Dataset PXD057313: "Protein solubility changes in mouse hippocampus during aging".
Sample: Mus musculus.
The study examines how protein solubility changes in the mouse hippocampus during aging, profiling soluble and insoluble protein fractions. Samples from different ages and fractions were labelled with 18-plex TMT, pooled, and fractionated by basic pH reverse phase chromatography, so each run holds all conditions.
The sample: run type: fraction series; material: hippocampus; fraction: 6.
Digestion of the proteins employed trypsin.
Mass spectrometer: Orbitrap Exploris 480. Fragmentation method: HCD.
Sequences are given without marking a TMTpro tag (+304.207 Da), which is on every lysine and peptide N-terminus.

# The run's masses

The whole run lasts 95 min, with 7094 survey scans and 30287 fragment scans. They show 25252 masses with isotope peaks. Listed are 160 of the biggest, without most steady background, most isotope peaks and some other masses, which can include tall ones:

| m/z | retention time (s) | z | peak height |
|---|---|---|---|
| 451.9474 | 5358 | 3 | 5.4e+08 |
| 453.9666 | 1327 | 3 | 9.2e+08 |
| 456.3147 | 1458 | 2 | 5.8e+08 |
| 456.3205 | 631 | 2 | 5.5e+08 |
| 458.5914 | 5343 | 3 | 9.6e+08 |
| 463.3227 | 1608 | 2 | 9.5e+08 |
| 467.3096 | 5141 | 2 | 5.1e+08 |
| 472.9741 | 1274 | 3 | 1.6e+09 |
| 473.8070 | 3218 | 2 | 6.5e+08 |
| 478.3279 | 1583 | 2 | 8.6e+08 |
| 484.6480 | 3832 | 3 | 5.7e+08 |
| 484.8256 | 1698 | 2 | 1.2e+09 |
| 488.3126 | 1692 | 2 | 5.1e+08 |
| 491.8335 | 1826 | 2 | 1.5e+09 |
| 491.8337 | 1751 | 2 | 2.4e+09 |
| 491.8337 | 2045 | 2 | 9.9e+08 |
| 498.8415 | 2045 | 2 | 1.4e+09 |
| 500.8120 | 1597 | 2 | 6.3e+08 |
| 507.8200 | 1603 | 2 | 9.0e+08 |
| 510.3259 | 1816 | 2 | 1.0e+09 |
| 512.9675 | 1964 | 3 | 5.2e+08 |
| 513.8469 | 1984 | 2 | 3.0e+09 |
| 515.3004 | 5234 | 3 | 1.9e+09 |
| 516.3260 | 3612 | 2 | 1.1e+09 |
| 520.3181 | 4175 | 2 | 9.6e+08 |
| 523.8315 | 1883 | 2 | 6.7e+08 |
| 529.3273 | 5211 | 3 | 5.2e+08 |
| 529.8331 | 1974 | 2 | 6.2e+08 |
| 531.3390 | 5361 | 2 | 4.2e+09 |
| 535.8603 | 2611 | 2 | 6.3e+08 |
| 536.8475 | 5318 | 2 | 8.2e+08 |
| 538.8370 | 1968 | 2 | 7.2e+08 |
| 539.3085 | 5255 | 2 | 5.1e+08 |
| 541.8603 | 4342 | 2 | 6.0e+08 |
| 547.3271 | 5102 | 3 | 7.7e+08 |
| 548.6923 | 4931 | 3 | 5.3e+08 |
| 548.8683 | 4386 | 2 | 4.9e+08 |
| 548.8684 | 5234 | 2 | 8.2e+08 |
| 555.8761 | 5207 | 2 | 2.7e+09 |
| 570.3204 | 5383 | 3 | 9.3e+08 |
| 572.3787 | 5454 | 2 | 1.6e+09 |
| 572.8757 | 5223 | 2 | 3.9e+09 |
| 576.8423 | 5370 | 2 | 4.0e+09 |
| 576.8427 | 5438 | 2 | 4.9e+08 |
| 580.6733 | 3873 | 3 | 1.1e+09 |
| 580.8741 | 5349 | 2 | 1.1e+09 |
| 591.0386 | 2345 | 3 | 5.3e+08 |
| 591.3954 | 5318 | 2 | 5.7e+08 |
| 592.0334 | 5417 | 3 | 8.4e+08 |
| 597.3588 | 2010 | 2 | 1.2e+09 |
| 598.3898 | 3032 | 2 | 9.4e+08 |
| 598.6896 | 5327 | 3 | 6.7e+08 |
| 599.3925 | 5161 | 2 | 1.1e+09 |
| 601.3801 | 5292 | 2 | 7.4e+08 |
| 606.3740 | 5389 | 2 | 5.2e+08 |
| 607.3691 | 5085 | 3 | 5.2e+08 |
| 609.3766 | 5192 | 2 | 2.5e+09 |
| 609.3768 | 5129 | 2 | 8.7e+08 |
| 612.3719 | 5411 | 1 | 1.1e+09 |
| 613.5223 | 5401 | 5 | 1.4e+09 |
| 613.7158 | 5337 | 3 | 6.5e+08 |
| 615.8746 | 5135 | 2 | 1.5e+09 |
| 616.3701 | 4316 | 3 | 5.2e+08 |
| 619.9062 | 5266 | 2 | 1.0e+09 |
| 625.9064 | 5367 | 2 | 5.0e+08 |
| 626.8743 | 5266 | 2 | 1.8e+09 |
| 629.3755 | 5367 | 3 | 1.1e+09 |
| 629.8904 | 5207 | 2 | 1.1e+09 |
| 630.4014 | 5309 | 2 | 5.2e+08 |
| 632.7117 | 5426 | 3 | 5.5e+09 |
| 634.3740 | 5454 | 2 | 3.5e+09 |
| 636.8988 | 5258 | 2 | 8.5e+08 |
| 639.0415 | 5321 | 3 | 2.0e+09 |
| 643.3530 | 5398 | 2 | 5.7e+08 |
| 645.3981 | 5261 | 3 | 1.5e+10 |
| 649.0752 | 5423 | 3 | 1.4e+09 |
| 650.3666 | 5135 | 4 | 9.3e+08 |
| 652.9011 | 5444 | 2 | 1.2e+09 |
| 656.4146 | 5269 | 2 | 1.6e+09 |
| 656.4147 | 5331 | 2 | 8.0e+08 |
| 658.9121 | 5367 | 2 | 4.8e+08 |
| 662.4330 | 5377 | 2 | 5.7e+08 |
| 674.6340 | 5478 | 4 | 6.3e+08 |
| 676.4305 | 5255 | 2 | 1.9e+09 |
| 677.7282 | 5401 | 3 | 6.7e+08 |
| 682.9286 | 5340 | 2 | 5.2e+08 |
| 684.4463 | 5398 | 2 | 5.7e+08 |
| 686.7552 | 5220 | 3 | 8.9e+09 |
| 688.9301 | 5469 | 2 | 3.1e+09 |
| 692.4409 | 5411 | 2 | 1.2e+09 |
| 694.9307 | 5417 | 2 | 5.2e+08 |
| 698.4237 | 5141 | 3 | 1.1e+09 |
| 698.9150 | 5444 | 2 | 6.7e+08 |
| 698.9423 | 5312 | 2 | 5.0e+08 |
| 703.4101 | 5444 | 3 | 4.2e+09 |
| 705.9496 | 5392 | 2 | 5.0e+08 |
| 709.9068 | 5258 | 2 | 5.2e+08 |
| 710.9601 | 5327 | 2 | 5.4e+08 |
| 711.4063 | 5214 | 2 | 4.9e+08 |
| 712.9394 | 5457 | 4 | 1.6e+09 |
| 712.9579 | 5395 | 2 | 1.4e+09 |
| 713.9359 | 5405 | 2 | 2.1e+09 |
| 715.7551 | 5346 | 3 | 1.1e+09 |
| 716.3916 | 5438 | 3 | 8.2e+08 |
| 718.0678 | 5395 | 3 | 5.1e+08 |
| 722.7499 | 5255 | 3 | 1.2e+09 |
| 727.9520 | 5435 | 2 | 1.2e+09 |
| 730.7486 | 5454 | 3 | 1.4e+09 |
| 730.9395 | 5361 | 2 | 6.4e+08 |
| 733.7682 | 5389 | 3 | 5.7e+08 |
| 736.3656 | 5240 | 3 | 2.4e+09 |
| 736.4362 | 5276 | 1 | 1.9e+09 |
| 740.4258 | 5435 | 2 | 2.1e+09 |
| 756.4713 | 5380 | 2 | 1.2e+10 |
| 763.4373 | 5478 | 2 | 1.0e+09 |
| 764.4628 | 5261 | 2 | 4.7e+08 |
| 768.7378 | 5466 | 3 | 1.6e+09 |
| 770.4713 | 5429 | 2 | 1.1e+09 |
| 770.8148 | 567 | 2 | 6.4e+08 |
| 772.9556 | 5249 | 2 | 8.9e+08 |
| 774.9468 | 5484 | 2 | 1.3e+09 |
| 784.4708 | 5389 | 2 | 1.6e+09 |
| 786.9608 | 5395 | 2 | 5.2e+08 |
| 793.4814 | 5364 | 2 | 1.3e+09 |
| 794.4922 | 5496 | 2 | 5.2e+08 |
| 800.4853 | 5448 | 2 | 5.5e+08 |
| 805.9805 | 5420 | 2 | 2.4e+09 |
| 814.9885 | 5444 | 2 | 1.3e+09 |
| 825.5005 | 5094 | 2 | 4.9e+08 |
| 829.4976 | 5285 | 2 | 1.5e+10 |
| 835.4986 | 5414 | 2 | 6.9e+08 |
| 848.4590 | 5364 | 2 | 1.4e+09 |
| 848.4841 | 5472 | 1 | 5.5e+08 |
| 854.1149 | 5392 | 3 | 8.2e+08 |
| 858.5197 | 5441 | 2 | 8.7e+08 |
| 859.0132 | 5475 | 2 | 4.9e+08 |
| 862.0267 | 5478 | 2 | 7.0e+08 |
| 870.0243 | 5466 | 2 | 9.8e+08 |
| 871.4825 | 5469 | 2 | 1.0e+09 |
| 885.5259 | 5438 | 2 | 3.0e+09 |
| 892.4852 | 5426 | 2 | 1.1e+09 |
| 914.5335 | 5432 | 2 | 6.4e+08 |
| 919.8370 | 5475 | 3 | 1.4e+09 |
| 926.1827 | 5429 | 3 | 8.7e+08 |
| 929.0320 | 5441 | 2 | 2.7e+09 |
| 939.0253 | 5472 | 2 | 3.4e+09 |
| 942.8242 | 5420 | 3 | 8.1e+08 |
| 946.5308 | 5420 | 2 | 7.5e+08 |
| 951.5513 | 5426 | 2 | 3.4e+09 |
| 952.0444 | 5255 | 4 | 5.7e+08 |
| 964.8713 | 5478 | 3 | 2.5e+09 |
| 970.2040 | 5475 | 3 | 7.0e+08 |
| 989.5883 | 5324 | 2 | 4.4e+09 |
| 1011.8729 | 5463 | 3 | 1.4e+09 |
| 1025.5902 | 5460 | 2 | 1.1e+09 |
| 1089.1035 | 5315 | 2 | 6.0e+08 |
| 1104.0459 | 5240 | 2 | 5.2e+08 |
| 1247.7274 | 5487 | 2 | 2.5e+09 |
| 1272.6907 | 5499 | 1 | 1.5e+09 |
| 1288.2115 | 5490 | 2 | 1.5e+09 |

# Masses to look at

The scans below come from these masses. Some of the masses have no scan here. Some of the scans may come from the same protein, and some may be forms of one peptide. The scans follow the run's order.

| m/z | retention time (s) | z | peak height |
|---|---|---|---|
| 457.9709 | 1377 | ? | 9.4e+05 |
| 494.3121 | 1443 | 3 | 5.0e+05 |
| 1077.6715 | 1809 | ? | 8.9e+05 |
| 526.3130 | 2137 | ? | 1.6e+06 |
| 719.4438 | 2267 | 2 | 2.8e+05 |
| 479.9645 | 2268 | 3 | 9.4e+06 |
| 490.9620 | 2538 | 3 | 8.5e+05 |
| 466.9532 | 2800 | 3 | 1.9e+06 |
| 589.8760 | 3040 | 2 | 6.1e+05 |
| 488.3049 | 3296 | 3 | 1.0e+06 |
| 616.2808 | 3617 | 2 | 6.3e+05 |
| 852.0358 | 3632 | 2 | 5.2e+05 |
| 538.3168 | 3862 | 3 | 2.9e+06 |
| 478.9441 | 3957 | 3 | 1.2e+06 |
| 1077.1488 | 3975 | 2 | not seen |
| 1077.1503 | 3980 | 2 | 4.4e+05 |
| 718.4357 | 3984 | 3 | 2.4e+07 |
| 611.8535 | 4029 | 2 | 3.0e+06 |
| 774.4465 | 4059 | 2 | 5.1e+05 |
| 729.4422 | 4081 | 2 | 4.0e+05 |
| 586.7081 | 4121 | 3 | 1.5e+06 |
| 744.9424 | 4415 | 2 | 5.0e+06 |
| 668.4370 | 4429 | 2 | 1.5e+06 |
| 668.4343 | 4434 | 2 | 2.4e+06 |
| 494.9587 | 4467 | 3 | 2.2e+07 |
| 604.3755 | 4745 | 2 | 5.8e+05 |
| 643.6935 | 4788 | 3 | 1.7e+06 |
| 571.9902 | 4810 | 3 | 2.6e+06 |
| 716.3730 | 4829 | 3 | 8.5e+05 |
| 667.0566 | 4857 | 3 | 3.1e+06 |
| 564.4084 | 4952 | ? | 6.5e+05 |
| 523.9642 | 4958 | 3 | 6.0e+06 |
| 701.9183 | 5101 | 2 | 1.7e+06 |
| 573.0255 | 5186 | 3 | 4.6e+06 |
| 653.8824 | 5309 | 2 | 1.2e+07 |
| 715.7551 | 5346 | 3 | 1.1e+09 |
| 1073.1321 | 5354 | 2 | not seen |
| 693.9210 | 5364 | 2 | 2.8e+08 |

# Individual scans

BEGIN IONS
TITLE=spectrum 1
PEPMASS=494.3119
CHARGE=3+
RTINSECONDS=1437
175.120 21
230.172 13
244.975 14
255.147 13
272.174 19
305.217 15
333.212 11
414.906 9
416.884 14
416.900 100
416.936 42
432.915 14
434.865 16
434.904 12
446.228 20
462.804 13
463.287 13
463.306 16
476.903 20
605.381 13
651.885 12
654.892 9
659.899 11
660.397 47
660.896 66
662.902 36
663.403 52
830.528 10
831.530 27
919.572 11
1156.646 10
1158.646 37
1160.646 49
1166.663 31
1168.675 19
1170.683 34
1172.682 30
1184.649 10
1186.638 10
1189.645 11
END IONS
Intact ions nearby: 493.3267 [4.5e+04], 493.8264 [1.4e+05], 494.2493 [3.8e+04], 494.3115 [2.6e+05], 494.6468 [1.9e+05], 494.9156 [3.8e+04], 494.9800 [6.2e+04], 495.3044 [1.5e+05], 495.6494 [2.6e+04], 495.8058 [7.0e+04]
Best candidate: SAVSQKPR [90%]
Explained peaks: 175.120 y1, 255.147 y2-NH3, 272.174 y2, 305.217 whole tag, 463.287 b2, 605.381 b6^2, 919.572 y5

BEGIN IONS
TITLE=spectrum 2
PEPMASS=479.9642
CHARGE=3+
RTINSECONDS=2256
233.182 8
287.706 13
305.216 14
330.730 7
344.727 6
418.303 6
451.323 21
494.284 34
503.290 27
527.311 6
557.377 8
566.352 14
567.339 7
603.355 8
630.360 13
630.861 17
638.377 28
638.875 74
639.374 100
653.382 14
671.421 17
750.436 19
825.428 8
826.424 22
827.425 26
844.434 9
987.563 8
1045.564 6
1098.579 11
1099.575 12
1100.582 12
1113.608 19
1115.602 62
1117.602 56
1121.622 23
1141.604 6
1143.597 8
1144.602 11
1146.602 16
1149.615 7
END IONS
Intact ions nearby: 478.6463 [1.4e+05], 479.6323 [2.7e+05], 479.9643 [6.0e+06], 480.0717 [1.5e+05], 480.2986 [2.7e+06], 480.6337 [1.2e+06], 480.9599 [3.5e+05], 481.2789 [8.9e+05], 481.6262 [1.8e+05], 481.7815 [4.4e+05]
Best candidate: LRNPSDK [99%]
Explained peaks: 287.706 b2^2, 305.216 whole tag, 344.727 b3^2, 418.303 b1, 451.323 y1, 494.284 b6^2, 557.377 b2-NH3, 566.352 y2, 653.382 y3, 671.421 b3-NH3, 750.436 y4, 987.563 b6

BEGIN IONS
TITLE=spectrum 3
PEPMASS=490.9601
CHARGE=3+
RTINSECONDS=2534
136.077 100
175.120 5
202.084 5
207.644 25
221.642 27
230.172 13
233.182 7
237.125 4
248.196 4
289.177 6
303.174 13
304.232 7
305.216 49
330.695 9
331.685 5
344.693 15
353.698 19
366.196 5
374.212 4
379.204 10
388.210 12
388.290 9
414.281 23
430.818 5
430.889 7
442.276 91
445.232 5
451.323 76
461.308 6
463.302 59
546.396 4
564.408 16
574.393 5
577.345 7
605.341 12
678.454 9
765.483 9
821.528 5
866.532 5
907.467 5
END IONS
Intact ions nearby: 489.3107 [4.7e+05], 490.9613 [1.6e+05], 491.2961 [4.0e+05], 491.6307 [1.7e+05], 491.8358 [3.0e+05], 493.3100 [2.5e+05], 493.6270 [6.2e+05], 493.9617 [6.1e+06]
Best candidate: HYTSNIK [99%]
Explained peaks: 136.077 imm(Y), 202.084 internal-SN, 221.642 b1^2, 303.174 b2^2, 305.216 whole tag, 344.693 b3-H2O^2, 353.698 b3^2, 388.210 b4-H2O^2, 414.281 a1, 442.276 b1, 445.232 b5-H2O^2, 451.323 y1, 546.396 y2-H2O, 564.408 y2, 577.345 a2, 605.341 b2, 678.454 y3, 765.483 y4, 866.532 y5, 907.467 b5

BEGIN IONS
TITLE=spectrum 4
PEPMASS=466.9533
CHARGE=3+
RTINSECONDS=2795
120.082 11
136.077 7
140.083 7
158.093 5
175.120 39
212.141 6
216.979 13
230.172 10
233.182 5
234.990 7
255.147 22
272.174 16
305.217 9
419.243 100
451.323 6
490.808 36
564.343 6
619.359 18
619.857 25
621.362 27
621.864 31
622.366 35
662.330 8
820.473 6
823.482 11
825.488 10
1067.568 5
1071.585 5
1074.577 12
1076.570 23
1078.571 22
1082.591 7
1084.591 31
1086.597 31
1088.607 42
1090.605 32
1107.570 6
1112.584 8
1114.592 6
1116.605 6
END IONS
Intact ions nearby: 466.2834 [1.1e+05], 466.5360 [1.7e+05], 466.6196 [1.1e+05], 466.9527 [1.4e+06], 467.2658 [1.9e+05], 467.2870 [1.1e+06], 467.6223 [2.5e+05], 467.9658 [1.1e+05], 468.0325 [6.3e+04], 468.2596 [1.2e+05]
Best candidate: KAGDFPR [95%]
Explained peaks: 120.082 imm(F), 158.093 y1-NH3, 175.120 y1, 255.147 y2-NH3, 272.174 y2, 305.217 whole tag, 419.243 y3, 490.808 b4^2, 564.343 b5^2, 662.330 y6

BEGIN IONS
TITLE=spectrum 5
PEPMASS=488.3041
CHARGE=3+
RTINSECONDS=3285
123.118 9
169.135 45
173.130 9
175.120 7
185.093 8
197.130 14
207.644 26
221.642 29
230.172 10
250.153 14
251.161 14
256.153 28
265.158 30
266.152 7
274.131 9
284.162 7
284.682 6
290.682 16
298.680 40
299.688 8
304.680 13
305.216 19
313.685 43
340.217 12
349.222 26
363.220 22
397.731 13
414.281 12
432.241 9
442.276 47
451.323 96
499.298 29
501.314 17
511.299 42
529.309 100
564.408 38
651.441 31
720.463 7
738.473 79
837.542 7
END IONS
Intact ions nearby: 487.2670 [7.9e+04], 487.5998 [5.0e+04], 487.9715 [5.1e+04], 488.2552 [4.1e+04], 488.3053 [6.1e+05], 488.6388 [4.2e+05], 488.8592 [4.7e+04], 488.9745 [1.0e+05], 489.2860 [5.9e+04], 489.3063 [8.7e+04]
Best candidate: HSPVSSLK [99%]
Explained peaks: 169.135 internal-PV-CO, 185.093 internal-SP, 197.130 internal-PV, 221.642 b1^2, 256.153 b2-H2O^2, 265.158 b2^2, 266.152 internal-SPV-H2O, 284.162 internal-SPV, 304.680 b3-H2O^2, 305.216 whole tag, 313.685 b3^2, 363.220 b4^2, 397.731 b5-H2O^2, 414.281 a1, 442.276 b1, 451.323 y1, 501.314 a2, 511.299 b2-H2O, 529.309 b2, 564.408 y2, 651.441 y3, 720.463 y4-H2O, 738.473 y4, 837.542 y5

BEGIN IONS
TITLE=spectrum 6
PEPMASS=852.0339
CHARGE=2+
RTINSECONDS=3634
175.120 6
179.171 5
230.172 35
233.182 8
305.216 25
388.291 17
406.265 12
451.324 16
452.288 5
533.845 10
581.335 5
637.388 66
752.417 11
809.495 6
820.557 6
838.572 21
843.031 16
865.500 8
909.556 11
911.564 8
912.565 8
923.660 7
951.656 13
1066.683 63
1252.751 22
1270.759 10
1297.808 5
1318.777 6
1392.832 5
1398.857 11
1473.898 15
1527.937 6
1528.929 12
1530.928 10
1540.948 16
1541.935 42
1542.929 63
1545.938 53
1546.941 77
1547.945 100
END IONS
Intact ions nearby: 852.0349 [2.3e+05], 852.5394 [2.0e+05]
Best candidate: TKLDGEK [99%]
Explained peaks: 305.216 whole tag, 406.265 b1, 451.324 y1, 533.845 b4^2, 637.388 y3, 752.417 y4, 820.557 b2-H2O, 838.572 b2, 843.031 precursor-H2O^2, 865.500 y5, 923.660 a3, 951.656 b3, 1066.683 b4, 1252.751 b6, 1297.808 y6

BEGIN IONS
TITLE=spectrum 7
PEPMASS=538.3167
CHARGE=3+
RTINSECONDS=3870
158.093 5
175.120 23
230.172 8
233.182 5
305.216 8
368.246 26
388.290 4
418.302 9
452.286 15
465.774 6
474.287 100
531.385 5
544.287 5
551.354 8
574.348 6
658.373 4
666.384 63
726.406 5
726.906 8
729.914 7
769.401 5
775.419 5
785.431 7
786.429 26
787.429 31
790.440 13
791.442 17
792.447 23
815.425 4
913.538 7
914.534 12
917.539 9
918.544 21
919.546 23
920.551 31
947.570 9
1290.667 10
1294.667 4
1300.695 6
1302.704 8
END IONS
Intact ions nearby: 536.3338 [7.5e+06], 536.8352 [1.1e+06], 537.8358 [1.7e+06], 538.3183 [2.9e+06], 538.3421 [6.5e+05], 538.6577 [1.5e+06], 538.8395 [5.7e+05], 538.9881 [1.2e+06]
Best candidate: FVDPDKQR [90%]
Explained peaks: 158.093 y1-NH3, 175.120 y1, 305.216 whole tag, 368.246 y3^2, 452.286 b1, 465.774 y5-NH3^2, 474.287 y5^2, 551.354 b2, 666.384 b3, 947.570 y5

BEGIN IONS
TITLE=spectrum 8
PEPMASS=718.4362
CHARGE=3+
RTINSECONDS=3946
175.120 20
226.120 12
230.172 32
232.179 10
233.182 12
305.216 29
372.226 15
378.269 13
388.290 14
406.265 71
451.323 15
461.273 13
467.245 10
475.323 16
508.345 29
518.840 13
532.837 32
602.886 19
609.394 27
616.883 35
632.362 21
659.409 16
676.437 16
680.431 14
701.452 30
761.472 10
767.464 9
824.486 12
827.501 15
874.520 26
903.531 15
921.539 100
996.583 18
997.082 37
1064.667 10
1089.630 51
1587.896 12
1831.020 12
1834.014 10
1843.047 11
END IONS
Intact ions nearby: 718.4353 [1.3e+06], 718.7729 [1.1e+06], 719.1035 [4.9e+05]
Best candidate: TPEKPAPGSATGK [99%]
Explained peaks: 226.120 internal-APG, 305.216 whole tag, 378.269 a1, 406.265 b1, 451.323 y1, 461.273 y7^2, 475.323 a2, 508.345 y2, 532.837 b4^2, 609.394 y3, 616.883 b6^2, 632.362 b3, 659.409 internal-PEK, 680.431 y4, 761.472 y10^2, 767.464 y5, 824.486 y6, 827.501 internal-PEKPA, 874.520 y12^2, 903.531 y7-H2O, 921.539 y7, 1064.667 b4, 1089.630 y9

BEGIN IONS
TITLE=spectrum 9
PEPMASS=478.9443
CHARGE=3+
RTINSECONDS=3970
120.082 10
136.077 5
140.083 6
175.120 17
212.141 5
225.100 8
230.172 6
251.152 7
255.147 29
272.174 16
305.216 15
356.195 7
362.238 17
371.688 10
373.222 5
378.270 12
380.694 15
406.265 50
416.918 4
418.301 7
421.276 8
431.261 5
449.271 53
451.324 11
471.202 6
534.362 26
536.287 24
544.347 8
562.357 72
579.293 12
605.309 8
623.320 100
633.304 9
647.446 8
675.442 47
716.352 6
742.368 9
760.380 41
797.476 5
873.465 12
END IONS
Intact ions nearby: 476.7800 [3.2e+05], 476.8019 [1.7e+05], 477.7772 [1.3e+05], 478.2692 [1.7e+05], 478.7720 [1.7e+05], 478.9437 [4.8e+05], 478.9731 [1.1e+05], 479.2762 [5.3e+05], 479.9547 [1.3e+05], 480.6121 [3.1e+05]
Best candidate: GSLLHSYTPR [99%]
Explained peaks: 136.077 imm(Y), 175.120 y1, 225.100 internal-HS, 251.152 internal-LH, 255.147 y2-NH3, 272.174 y2, 305.216 whole tag, 356.195 y3-NH3, 362.238 b1, 371.688 y6-H2O^2, 373.222 y3, 380.694 y6^2, 421.276 a2, 431.261 b2-H2O, 449.271 b2, 534.362 a3, 536.287 y4, 544.347 b3-H2O, 562.357 b3, 605.309 y5-H2O, 623.320 y5, 647.446 a4, 675.442 b4, 742.368 y6-H2O, 760.380 y6, 873.465 y7

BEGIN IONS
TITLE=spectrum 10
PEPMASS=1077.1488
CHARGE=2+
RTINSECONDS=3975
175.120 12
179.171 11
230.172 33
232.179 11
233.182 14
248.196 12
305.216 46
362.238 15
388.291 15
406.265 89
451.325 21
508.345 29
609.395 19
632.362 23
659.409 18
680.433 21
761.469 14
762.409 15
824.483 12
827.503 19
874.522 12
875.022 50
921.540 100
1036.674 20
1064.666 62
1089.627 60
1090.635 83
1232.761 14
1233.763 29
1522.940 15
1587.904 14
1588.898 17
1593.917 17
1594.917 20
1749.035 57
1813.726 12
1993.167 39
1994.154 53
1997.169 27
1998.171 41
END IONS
Same neutral mass as scan 8, in a different charge state and at about the same time. Shared peaks include that scan's y2, y3, y4, y6, y7, y9, y10^2 and y12^2.
Best candidate: TPEKPAPGSATGK [99%]
Explained peaks: 305.216 whole tag, 406.265 b1, 451.325 y1, 508.345 y2, 609.395 y3, 632.362 b3, 659.409 internal-PEK, 680.433 y4, 761.469 y10^2, 824.483 y6, 827.503 internal-PEKPA, 874.522 y12^2, 921.540 y7, 1036.674 a4, 1064.666 b4, 1089.627 y9, 1232.761 b6

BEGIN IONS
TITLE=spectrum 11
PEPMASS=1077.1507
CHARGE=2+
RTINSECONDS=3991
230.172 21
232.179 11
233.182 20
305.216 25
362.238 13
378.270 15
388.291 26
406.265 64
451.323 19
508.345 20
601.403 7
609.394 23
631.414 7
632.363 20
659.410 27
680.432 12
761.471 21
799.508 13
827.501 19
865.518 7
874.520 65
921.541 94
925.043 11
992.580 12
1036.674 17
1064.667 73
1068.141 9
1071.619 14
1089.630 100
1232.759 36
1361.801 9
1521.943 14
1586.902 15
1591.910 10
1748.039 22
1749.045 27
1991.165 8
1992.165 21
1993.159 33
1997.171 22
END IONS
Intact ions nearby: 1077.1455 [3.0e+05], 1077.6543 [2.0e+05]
The same neutral mass as scan 8, in a different charge state. Shared peaks include that scan's y1, y2, y3, y4, y7, y9, y10^2 and y12^2.
Best candidate: TPEKPAPGSATGK [99%]
Explained peaks: 305.216 whole tag, 378.270 a1, 406.265 b1, 451.323 y1, 508.345 y2, 601.403 internal-KPA, 609.394 y3, 632.363 b3, 659.410 internal-PEK, 680.432 y4, 761.471 y10^2, 827.501 internal-PEKPA, 865.518 y12-H2O^2, 874.520 y12^2, 921.541 y7, 992.580 y8, 1036.674 a4, 1064.667 b4, 1068.141 precursor-H2O^2, 1071.619 y9-H2O, 1089.630 y9, 1232.759 b6, 1521.943 y10, 1748.039 y12, 1749.045 y12 iso1

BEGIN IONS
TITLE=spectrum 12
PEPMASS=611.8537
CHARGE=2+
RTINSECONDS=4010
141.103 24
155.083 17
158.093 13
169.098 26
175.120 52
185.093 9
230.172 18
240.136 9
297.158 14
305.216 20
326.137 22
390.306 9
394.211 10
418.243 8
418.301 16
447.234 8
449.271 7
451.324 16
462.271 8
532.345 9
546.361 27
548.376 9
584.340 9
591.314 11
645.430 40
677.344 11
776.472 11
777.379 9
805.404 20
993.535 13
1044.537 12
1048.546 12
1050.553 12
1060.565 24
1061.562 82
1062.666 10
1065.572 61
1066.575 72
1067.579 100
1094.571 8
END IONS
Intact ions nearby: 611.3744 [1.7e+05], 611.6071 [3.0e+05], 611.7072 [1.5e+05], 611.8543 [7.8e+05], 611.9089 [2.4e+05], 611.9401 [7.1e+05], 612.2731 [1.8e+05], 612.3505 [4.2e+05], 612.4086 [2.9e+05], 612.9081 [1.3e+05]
Best candidate: LQVMANSR [99%]
Explained peaks: 158.093 y1-NH3, 175.120 y1, 305.216 whole tag, 390.306 a1, 418.301 b1, 447.234 y4, 546.361 b2, 645.430 b3, 677.344 y6, 776.472 b4, 805.404 y7

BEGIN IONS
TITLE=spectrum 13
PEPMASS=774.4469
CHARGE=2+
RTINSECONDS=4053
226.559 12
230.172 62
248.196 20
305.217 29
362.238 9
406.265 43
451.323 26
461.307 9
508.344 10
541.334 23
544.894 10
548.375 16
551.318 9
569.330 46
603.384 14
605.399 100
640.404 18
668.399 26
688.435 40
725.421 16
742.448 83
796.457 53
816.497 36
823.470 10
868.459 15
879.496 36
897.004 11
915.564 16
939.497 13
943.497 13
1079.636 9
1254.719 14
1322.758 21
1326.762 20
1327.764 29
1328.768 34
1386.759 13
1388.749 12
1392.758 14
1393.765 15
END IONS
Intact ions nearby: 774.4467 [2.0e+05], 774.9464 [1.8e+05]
Best candidate: TYVGAM(ox)PGK [99%]
Explained peaks: 305.217 whole tag, 406.265 b1, 451.323 y1, 508.344 y2, 541.334 a2, 551.318 b2-H2O, 569.330 b2, 605.399 y3, 640.404 a3, 668.399 b3, 688.435 y4-CH4SO, 725.421 b4, 742.448 precursor-CH4SO^2, 796.457 b5, 816.497 y6-CH4SO, 823.470 y5, 879.496 b6-CH4SO, 915.564 y7-CH4SO, 943.497 b6

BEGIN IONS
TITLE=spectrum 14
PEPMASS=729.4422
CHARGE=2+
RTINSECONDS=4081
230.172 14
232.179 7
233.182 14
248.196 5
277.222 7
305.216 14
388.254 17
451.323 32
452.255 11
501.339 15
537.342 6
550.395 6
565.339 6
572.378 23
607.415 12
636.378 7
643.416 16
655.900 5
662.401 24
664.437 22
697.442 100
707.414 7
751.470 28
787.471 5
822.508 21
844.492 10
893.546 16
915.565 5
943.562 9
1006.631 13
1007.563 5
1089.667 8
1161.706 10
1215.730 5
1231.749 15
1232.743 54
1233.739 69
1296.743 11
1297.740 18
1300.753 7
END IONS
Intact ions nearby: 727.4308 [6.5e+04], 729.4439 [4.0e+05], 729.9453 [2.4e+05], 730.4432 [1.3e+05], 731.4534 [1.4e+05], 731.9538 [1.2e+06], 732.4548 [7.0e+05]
Best candidate: M(ox)LAASGGVK [99%]
Explained peaks: 305.216 whole tag, 451.323 y1, 452.255 b1, 501.339 b2-CH4SO, 537.342 a2, 550.395 y2, 565.339 b2, 572.378 b3-CH4SO, 607.415 y3, 636.378 b3, 643.416 b4-CH4SO, 664.437 y4, 697.442 precursor-CH4SO^2, 707.414 b4, 751.470 y5, 787.471 b6-CH4SO, 822.508 y6, 844.492 b7-CH4SO, 893.546 y7, 943.562 b8-CH4SO, 1006.631 y8, 1007.563 b8

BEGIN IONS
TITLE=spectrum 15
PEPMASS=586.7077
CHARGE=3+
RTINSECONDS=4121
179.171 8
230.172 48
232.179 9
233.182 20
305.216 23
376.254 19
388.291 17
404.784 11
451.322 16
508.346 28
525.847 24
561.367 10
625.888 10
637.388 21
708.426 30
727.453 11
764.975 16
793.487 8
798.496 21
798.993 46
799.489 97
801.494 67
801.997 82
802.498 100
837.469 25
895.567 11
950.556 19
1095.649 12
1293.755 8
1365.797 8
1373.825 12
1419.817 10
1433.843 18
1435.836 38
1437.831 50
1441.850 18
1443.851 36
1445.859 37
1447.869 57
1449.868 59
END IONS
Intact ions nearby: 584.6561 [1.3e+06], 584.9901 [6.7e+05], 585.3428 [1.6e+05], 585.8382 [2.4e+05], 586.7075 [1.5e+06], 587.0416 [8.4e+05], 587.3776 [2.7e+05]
Best candidate: AKLEAEGK [99%]
Explained peaks: 305.216 whole tag, 376.254 b1, 404.784 b2^2, 451.322 y1, 508.346 y2, 525.847 b4^2, 561.367 b5^2, 625.888 b6^2, 637.388 y3, 708.426 y4, 837.469 y5, 950.556 y6

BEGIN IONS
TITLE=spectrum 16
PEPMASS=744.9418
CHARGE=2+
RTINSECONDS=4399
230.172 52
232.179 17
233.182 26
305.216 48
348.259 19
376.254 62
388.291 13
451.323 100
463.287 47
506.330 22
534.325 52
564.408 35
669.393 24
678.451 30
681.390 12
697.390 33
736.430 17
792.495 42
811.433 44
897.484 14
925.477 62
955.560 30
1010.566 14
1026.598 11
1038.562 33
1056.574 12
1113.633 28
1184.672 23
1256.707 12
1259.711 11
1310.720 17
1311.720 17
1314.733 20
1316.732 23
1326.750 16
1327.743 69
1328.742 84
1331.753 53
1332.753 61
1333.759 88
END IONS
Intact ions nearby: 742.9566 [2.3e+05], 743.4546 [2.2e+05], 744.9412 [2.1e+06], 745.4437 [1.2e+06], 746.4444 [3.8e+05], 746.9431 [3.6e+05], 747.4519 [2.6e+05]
Best candidate: ASAYNNLK [99%]
Explained peaks: 305.216 whole tag, 348.259 a1, 376.254 b1, 451.323 y1, 463.287 b2, 506.330 a3, 534.325 b3, 564.408 y2, 669.393 a4, 678.451 y3, 697.390 b4, 736.430 precursor-NH3^2, 792.495 y4, 811.433 b5, 897.484 a6, 925.477 b6, 955.560 y5, 1010.566 a7, 1026.598 y6, 1038.562 b7, 1113.633 y7

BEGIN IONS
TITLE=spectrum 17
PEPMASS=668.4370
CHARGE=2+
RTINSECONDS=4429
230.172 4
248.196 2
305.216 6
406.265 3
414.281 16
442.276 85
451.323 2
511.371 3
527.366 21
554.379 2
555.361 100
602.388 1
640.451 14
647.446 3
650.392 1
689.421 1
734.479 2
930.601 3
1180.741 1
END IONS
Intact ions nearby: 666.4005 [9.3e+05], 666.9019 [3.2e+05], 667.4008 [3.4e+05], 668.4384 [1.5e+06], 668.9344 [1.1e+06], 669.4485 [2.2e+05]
Best candidate: TPVSPVK [90%]
Explained peaks: 305.216 whole tag, 406.265 b1, 451.323 y1, 602.388 b3, 647.446 y3, 689.421 b4, 734.479 y4, 930.601 y6

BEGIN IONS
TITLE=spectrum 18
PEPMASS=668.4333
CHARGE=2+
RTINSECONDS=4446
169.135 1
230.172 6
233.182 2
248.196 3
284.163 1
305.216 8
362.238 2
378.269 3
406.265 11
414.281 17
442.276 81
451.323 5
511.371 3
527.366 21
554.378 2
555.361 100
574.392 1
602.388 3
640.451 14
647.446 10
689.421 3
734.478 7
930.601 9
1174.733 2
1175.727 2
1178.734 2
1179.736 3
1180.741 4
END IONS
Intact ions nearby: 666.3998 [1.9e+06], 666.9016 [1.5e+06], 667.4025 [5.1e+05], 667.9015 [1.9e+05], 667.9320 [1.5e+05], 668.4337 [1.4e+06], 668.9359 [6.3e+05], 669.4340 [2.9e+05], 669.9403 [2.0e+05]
The same precursor as scan 17 and at about the same time. Recurring here: scan 17's b1, b3, b4, y1, y3, y4 and y6.
Best candidate: TPVSPVK [95%]
Explained peaks: 305.216 whole tag, 378.269 a1, 406.265 b1, 451.323 y1, 574.392 a3, 602.388 b3, 647.446 y3, 689.421 b4, 734.478 y4, 930.601 y6

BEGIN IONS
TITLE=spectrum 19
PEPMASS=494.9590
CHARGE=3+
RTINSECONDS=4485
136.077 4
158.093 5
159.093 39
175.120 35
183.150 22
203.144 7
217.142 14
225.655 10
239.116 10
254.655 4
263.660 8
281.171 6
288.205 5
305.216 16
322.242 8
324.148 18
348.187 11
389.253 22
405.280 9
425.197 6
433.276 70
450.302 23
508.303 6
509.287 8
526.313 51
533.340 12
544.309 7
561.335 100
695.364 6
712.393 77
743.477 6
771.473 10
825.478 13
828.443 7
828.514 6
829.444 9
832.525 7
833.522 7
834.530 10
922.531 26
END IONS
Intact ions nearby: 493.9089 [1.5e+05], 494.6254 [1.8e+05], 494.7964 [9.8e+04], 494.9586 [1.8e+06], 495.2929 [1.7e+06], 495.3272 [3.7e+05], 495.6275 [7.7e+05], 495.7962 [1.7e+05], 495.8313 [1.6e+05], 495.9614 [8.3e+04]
Best candidate: QQPIWHTLR [99%]
Explained peaks: 158.093 y1-NH3, 159.093 imm(W), 175.120 y1, 239.116 internal-HT, 254.655 y4-H2O^2, 263.660 y4^2, 288.205 y2, 305.216 whole tag, 324.148 internal-WH, 348.187 y5-NH3^2, 389.253 y3, 405.280 a1, 425.197 internal-WHT, 433.276 b1, 508.303 y4-H2O, 509.287 y4-NH3, 526.313 y4, 533.340 a2, 544.309 b2-NH3, 561.335 b2, 695.364 y5-NH3, 712.393 y5, 743.477 a4, 771.473 b4, 825.478 y6, 922.531 y7

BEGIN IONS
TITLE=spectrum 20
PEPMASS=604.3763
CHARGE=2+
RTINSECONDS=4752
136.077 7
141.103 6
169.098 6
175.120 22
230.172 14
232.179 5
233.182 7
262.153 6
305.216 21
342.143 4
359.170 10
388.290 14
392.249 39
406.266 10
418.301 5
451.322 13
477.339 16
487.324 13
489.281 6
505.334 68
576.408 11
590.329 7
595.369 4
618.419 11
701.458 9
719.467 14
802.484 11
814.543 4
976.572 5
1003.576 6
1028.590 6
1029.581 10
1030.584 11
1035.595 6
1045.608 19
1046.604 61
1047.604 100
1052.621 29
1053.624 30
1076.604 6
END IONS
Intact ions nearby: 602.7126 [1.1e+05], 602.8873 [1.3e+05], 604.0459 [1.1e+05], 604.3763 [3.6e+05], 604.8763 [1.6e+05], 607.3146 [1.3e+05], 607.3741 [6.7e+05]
Best candidate: TVLTLNSR [99%]
Explained peaks: 175.120 y1, 262.153 y2, 305.216 whole tag, 359.170 y3-NH3, 406.266 b1, 477.339 a2, 487.324 b2-H2O, 489.281 y4, 505.334 b2, 590.329 y5, 595.369 precursor-H2O^2, 618.419 b3, 701.458 b4-H2O, 719.467 b4, 802.484 y7, 814.543 b5-H2O

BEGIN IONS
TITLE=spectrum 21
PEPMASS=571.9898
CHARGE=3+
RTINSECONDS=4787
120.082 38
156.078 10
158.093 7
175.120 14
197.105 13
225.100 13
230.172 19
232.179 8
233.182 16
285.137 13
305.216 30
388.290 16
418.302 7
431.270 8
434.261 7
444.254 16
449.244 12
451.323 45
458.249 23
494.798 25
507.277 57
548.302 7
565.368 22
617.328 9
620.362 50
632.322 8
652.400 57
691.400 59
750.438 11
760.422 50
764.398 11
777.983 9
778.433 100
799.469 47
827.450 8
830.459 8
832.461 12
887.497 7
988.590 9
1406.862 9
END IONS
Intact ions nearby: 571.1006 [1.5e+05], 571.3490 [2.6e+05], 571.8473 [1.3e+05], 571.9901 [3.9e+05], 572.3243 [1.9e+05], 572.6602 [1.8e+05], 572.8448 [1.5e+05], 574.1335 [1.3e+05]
Best candidate: SDIASHFSNK [99%]
Explained peaks: 120.082 imm(F), 197.105 internal-SH-CO, 225.100 internal-SH, 285.137 internal-HF, 305.216 whole tag, 449.244 b6-H2O^2, 451.323 y1, 458.249 b6^2, 507.277 b2, 565.368 y2, 620.362 b3, 632.322 b9^2, 652.400 y3, 691.400 b4, 750.438 a5, 760.422 b5-H2O, 778.433 b5, 799.469 y4

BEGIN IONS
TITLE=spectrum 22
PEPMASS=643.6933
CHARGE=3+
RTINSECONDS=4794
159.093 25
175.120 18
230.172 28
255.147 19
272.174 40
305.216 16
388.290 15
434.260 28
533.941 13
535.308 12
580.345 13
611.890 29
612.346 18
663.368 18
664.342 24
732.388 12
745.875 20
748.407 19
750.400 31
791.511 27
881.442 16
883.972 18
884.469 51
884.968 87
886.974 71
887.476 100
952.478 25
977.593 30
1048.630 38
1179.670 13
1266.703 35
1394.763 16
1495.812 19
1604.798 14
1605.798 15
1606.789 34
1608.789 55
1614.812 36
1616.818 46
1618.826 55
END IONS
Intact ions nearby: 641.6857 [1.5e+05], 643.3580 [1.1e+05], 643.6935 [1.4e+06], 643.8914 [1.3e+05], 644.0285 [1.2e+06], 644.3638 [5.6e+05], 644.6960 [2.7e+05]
Best candidate: ETQSMAWSKPR [99%]
Explained peaks: 159.093 imm(W), 175.120 y1, 255.147 y2-NH3, 272.174 y2, 305.216 whole tag, 434.260 b1, 535.308 b2, 663.368 b3, 732.388 b4-H2O, 748.407 y10^2, 750.400 b4, 791.511 y4, 881.442 b5, 952.478 b6, 977.593 y5, 1048.630 y6, 1179.670 y7, 1266.703 y8, 1394.763 y9, 1495.812 y10

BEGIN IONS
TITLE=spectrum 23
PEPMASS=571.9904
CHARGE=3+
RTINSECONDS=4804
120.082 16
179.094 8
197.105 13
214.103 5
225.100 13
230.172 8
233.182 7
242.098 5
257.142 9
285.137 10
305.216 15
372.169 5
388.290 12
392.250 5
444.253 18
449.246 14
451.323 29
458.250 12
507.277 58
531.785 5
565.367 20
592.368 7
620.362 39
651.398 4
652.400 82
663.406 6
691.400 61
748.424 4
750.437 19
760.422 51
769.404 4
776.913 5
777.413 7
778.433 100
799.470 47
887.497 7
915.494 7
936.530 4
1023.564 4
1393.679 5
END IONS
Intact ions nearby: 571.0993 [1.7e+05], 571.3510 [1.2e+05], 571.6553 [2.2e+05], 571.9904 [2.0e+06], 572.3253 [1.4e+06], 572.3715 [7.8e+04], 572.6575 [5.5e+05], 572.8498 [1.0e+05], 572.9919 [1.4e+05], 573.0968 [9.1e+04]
The same precursor as scan 21 and at about the same time. Recurring here: scan 21's b3, b4, b5, b6^2, y1, y2, y3 and y4.
Best candidate: SDIASHFSNK [99%]
Explained peaks: 120.082 imm(F), 197.105 internal-SH-CO, 225.100 internal-SH, 257.142 internal-HF-CO, 285.137 internal-HF, 305.216 whole tag, 372.169 internal-SHF, 392.250 b1, 449.246 b6-H2O^2, 451.323 y1, 458.250 b6^2, 507.277 b2, 531.785 b7^2, 565.367 y2, 592.368 a3, 620.362 b3, 652.400 y3, 663.406 a4, 691.400 b4, 750.437 a5, 760.422 b5-H2O, 778.433 b5, 799.470 y4, 887.497 a6, 915.494 b6, 936.530 y5, 1023.564 y6

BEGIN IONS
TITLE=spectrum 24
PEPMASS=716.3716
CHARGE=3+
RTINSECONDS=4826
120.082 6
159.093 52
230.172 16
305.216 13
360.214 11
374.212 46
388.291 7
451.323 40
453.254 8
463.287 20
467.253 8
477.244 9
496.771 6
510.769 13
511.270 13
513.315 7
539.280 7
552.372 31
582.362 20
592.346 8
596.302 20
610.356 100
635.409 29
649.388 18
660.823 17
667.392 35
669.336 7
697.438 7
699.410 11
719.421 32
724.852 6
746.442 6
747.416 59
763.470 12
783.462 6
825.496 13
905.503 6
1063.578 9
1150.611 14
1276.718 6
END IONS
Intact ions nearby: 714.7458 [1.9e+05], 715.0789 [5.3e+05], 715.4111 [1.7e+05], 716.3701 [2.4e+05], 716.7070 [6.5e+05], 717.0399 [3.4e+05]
Best candidate: GTFHWSGNEQM(ox)TK [99%]
Explained peaks: 120.082 imm(F), 159.093 imm(W), 305.216 whole tag, 374.212 b4^2, 451.323 y1, 463.287 b2, 467.253 b5^2, 510.769 b6^2, 511.270 b6^2 iso1, 539.280 b7^2, 552.372 y2, 582.362 a3, 592.346 b3-H2O, 596.302 b8^2, 610.356 b3, 635.409 y3-CH4SO, 660.823 b9^2, 699.410 y3, 719.421 a4, 724.852 b10^2, 747.416 b4, 763.470 y4-CH4SO, 1063.578 y7-CH4SO, 1150.611 y8-CH4SO

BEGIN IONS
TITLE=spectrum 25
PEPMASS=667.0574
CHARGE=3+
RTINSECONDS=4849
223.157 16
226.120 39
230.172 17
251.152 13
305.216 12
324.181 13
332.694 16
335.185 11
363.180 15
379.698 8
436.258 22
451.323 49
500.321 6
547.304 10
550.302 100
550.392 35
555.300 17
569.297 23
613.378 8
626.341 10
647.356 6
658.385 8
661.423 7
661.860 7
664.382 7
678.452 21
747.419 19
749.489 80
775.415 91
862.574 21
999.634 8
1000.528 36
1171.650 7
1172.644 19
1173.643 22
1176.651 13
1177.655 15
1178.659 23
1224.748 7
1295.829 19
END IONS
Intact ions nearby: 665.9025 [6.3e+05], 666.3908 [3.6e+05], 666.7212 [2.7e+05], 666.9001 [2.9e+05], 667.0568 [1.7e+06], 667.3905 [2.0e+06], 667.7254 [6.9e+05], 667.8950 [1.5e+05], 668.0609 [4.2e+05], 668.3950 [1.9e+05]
Best candidate: MNPQPQHIAQVK [99%]
Explained peaks: 223.157 internal-HI-CO, 226.120 internal-PQ, 251.152 internal-HI, 305.216 whole tag, 363.180 internal-PQH, 436.258 b1, 451.323 y1, 500.321 y6^2, 547.304 internal-PQHIA, 550.302 b2, 550.392 y2, 569.297 b7^2, 647.356 b3, 661.423 y3-NH3, 678.452 y3, 747.419 a4, 749.489 y4, 775.415 b4, 862.574 y5, 999.634 y6, 1000.528 b6, 1224.748 y8

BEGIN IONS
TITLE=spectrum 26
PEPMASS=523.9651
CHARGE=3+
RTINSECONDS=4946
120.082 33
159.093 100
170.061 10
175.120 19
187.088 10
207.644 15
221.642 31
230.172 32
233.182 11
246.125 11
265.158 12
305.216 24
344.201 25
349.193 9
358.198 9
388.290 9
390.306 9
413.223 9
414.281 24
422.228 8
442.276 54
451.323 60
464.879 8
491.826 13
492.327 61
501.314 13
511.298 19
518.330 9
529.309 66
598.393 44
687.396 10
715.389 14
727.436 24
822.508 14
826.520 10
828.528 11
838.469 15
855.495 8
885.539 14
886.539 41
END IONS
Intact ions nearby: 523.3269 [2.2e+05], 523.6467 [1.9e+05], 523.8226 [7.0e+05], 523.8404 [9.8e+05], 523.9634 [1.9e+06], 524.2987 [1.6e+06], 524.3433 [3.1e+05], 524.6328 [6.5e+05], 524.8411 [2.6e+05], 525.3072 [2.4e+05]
Best candidate: HSWQEFK [99%]
Explained peaks: 120.082 imm(F), 159.093 imm(W), 221.642 b1^2, 265.158 b2^2, 305.216 whole tag, 349.193 b3-H2O^2, 358.198 b3^2, 413.223 b4-H2O^2, 414.281 a1, 422.228 b4^2, 442.276 b1, 451.323 y1, 501.314 a2, 511.298 b2-H2O, 529.309 b2, 598.393 y2, 687.396 a3, 715.389 b3, 727.436 y3, 838.469 y4-NH3, 855.495 y4

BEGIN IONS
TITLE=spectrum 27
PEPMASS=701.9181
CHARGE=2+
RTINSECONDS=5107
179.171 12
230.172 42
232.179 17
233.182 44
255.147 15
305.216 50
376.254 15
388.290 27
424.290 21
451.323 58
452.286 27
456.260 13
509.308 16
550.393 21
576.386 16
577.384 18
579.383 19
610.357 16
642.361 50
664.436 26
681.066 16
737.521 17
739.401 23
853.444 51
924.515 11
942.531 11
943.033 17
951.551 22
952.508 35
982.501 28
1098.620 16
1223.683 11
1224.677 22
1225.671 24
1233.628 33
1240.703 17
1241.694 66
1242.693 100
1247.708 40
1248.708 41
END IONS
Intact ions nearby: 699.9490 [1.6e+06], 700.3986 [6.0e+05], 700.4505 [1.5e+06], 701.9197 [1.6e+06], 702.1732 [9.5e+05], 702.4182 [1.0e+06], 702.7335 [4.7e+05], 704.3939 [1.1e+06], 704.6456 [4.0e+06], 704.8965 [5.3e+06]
Best candidate: FGTENVK [99%]
Explained peaks: 305.216 whole tag, 424.290 a1, 451.323 y1, 452.286 b1, 509.308 b2, 550.393 y2, 610.357 b3, 664.436 y3, 739.401 b4, 853.444 b5, 924.515 a6, 951.551 y6, 952.508 b6

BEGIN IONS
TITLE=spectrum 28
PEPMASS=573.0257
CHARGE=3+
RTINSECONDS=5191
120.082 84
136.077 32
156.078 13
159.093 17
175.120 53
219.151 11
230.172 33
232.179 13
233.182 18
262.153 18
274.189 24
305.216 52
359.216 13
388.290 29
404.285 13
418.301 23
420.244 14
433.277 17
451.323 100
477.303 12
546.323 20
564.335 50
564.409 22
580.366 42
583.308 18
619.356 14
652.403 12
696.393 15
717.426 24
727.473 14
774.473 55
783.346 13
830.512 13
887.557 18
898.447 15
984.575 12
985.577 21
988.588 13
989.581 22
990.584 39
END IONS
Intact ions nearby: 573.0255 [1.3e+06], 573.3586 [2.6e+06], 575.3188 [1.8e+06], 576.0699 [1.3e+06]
Best candidate: TASPIILHEK [99%]
Explained peaks: 305.216 whole tag, 359.216 y3^2, 451.323 y1, 477.303 b2, 546.323 b3-H2O, 564.335 b3, 580.366 y2, 717.426 y3, 774.473 b5, 830.512 y4, 887.557 b6

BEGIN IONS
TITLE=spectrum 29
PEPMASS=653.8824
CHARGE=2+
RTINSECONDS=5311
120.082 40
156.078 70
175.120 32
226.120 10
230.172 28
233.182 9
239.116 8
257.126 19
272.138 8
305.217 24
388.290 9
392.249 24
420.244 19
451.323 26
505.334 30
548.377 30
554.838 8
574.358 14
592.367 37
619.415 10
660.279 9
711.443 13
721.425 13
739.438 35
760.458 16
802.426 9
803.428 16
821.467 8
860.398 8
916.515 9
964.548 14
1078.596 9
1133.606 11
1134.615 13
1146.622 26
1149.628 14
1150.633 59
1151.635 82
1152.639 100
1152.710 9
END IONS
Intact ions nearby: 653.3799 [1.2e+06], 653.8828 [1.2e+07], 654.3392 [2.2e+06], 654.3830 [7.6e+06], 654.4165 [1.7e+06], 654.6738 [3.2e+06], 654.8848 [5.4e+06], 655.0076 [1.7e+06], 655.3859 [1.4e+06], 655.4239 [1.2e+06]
Best candidate: SLPMSVVNR [90%]
Explained peaks: 175.120 y1, 272.138 y2-NH3, 305.217 whole tag, 392.249 b1, 505.334 b2, 802.426 y7

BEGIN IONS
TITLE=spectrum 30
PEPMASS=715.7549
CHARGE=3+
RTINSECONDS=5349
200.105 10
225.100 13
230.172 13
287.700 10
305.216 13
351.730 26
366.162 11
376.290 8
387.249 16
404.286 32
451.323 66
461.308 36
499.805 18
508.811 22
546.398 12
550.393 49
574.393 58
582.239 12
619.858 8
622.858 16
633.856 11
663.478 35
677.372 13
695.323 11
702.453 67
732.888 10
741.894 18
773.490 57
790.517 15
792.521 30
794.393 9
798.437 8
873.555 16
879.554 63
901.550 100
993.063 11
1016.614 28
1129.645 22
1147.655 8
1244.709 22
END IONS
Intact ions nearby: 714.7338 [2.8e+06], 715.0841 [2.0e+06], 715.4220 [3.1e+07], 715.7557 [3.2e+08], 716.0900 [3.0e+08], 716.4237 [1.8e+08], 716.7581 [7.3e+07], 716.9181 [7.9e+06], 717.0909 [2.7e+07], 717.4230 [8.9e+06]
Best candidate: VGLQAQPMHSELVK [99%]
Explained peaks: 200.105 internal-QA, 225.100 internal-HS, 305.216 whole tag, 366.162 internal-PMH, 376.290 a1, 404.286 b1, 451.323 y1, 461.308 b2, 499.805 y6-H2O^2, 508.811 y6^2, 546.398 a3, 550.393 y2, 574.393 b3, 582.239 internal-PMHSE, 622.858 y8^2, 633.856 b9^2, 663.478 y3, 677.372 b10^2, 695.323 internal-PMHSEL, 702.453 b4, 732.888 b11-H2O^2, 741.894 b11^2, 773.490 b5, 792.521 y4, 798.437 b12^2, 873.555 a6, 879.554 y5, 901.550 b6, 1016.614 y6, 1129.645 b8, 1147.655 y7, 1244.709 y8

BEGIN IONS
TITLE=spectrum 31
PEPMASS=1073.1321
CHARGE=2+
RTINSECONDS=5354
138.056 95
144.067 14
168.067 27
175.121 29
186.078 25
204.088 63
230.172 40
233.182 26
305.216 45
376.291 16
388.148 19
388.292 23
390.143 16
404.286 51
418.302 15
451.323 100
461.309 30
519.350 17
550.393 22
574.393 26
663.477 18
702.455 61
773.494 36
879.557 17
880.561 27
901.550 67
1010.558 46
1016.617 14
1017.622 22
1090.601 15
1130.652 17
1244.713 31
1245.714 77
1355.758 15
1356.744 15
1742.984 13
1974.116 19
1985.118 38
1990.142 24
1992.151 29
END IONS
Same neutral mass as scan 30, at another charge and at about the same time. The peaks in common include scan 30's b5, b6, y1, y2, y3, y5, y6 and y8.
Best candidate: VGLQAQPMHSELVK [99%]
Explained peaks: 305.216 whole tag, 376.291 a1, 404.286 b1, 451.323 y1, 461.309 b2, 550.393 y2, 574.393 b3, 663.477 y3, 702.455 b4, 773.494 b5, 879.557 y5, 901.550 b6, 1016.617 y6, 1244.713 y8

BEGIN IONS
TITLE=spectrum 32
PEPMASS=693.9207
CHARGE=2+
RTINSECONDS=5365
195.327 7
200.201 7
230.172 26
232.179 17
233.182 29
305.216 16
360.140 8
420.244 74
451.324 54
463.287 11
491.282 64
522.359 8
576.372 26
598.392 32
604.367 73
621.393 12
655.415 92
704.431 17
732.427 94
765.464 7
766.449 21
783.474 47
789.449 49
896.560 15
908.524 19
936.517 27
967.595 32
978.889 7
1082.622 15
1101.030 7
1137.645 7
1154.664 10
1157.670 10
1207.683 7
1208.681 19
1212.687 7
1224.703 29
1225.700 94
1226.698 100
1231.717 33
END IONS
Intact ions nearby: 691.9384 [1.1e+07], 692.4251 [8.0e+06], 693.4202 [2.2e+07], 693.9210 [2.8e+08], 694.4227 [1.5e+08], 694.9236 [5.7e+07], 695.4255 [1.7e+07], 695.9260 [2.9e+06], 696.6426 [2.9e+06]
Best candidate: DALQGFK [99%]
Explained peaks: 305.216 whole tag, 420.244 b1, 451.324 y1, 463.287 a2, 491.282 b2, 576.372 a3, 598.392 y2, 604.367 b3, 655.415 y3, 704.431 a4, 732.427 b4, 765.464 y4-H2O, 766.449 y4-NH3, 783.474 y4, 789.449 b5, 896.560 y5, 908.524 a6, 936.517 b6, 967.595 y6

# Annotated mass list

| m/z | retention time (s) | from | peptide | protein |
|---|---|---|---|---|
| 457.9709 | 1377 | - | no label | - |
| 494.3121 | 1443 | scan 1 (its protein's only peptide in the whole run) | SAVSQKPR | Ctdsp1 (rests on one peptide) |
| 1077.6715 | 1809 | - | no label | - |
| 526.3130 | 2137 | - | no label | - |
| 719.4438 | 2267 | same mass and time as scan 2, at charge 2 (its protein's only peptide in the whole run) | LRNPSDK | Grin1 (rests on one peptide) |
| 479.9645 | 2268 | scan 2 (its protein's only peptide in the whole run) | LRNPSDK | Grin1 (rests on one peptide) |
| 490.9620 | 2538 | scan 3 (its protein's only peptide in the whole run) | HYTSNIK | Sec14l1 (rests on one peptide) |
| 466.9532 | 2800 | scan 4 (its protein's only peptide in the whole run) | KAGDFPR | Fhit (rests on one peptide) |
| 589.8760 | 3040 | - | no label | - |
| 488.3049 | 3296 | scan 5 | HSPVSSLK | Ank2 |
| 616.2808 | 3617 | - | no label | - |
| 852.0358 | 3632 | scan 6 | TKLDGEK | Mat2b |
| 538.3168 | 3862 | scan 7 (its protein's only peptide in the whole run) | FVDPDKQR | Frmd5 (rests on one peptide) |
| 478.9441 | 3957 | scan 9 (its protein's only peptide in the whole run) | GSLLHSYTPR | Trak1 (rests on one peptide) |
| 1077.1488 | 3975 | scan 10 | TPEKPAPGSATGK | Ank2 |
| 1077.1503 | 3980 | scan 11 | TPEKPAPGSATGK | Ank2 |
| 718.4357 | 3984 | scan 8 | TPEKPAPGSATGK | Ank2 |
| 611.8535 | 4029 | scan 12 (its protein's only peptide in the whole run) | LQVMANSR | Kars1 (rests on one peptide) |
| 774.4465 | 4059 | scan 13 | TYVGAM(ox)PGK | Lonp1 |
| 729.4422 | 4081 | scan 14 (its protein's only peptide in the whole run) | M(ox)LAASGGVK | Tbk1 (rests on one peptide) |
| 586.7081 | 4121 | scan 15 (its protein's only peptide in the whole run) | AKLEAEGK | Nfya (rests on one peptide) |
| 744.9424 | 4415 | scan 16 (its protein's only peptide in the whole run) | ASAYNNLK | Atp6v1c1 (rests on one peptide) |
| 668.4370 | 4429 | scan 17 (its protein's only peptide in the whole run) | TPVSPVK | Rps6kb1 (rests on one peptide) |
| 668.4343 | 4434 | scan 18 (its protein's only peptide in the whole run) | TPVSPVK | Rps6kb1 (rests on one peptide) |
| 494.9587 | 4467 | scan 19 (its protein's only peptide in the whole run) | QQPIWHTLR | Kiaa0513 (rests on one peptide) |
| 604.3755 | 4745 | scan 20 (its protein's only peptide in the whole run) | TVLTLNSR | Ambra1 (rests on one peptide) |
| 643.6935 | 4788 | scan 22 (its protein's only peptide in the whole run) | ETQSMAWSKPR | Timm23 (rests on one peptide) |
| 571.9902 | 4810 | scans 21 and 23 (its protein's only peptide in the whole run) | SDIASHFSNK | Adnp (rests on one peptide) |
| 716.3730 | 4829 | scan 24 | GTFHWSGNEQM(ox)TK | Mat2b |
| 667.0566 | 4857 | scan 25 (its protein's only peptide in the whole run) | MNPQPQHIAQVK | Kit (rests on one peptide) |
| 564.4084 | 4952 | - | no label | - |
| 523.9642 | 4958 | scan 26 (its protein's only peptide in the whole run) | HSWQEFK | Prex1 (rests on one peptide) |
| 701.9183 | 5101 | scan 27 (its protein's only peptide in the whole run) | FGTENVK | Dock11 (rests on one peptide) |
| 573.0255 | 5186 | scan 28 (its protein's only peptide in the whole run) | TASPIILHEK | Med1 (rests on one peptide) |
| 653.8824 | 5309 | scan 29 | SLPMSVVNR | Fech |
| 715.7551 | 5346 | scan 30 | VGLQAQPMHSELVK | Ank2 |
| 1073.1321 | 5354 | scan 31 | VGLQAQPMHSELVK | Ank2 |
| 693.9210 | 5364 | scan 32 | DALQGFK | Snrpa (or a close relative) |

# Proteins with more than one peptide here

- Scans 5, 8, 10, 11, 30 and 31: 3 peptides of Ankyrin-2 (Ank2, Q8C8R3). These scans cover residues 1161-1174, 1850-1857 and 1905-1917 of its 3898 residues.
- Scans 6 and 24: 2 peptides of Methionine adenosyltransferase 2 subunit beta (Mat2b, Q99LB6). These scans cover residues 162-168 and 246-258 of its 334 residues.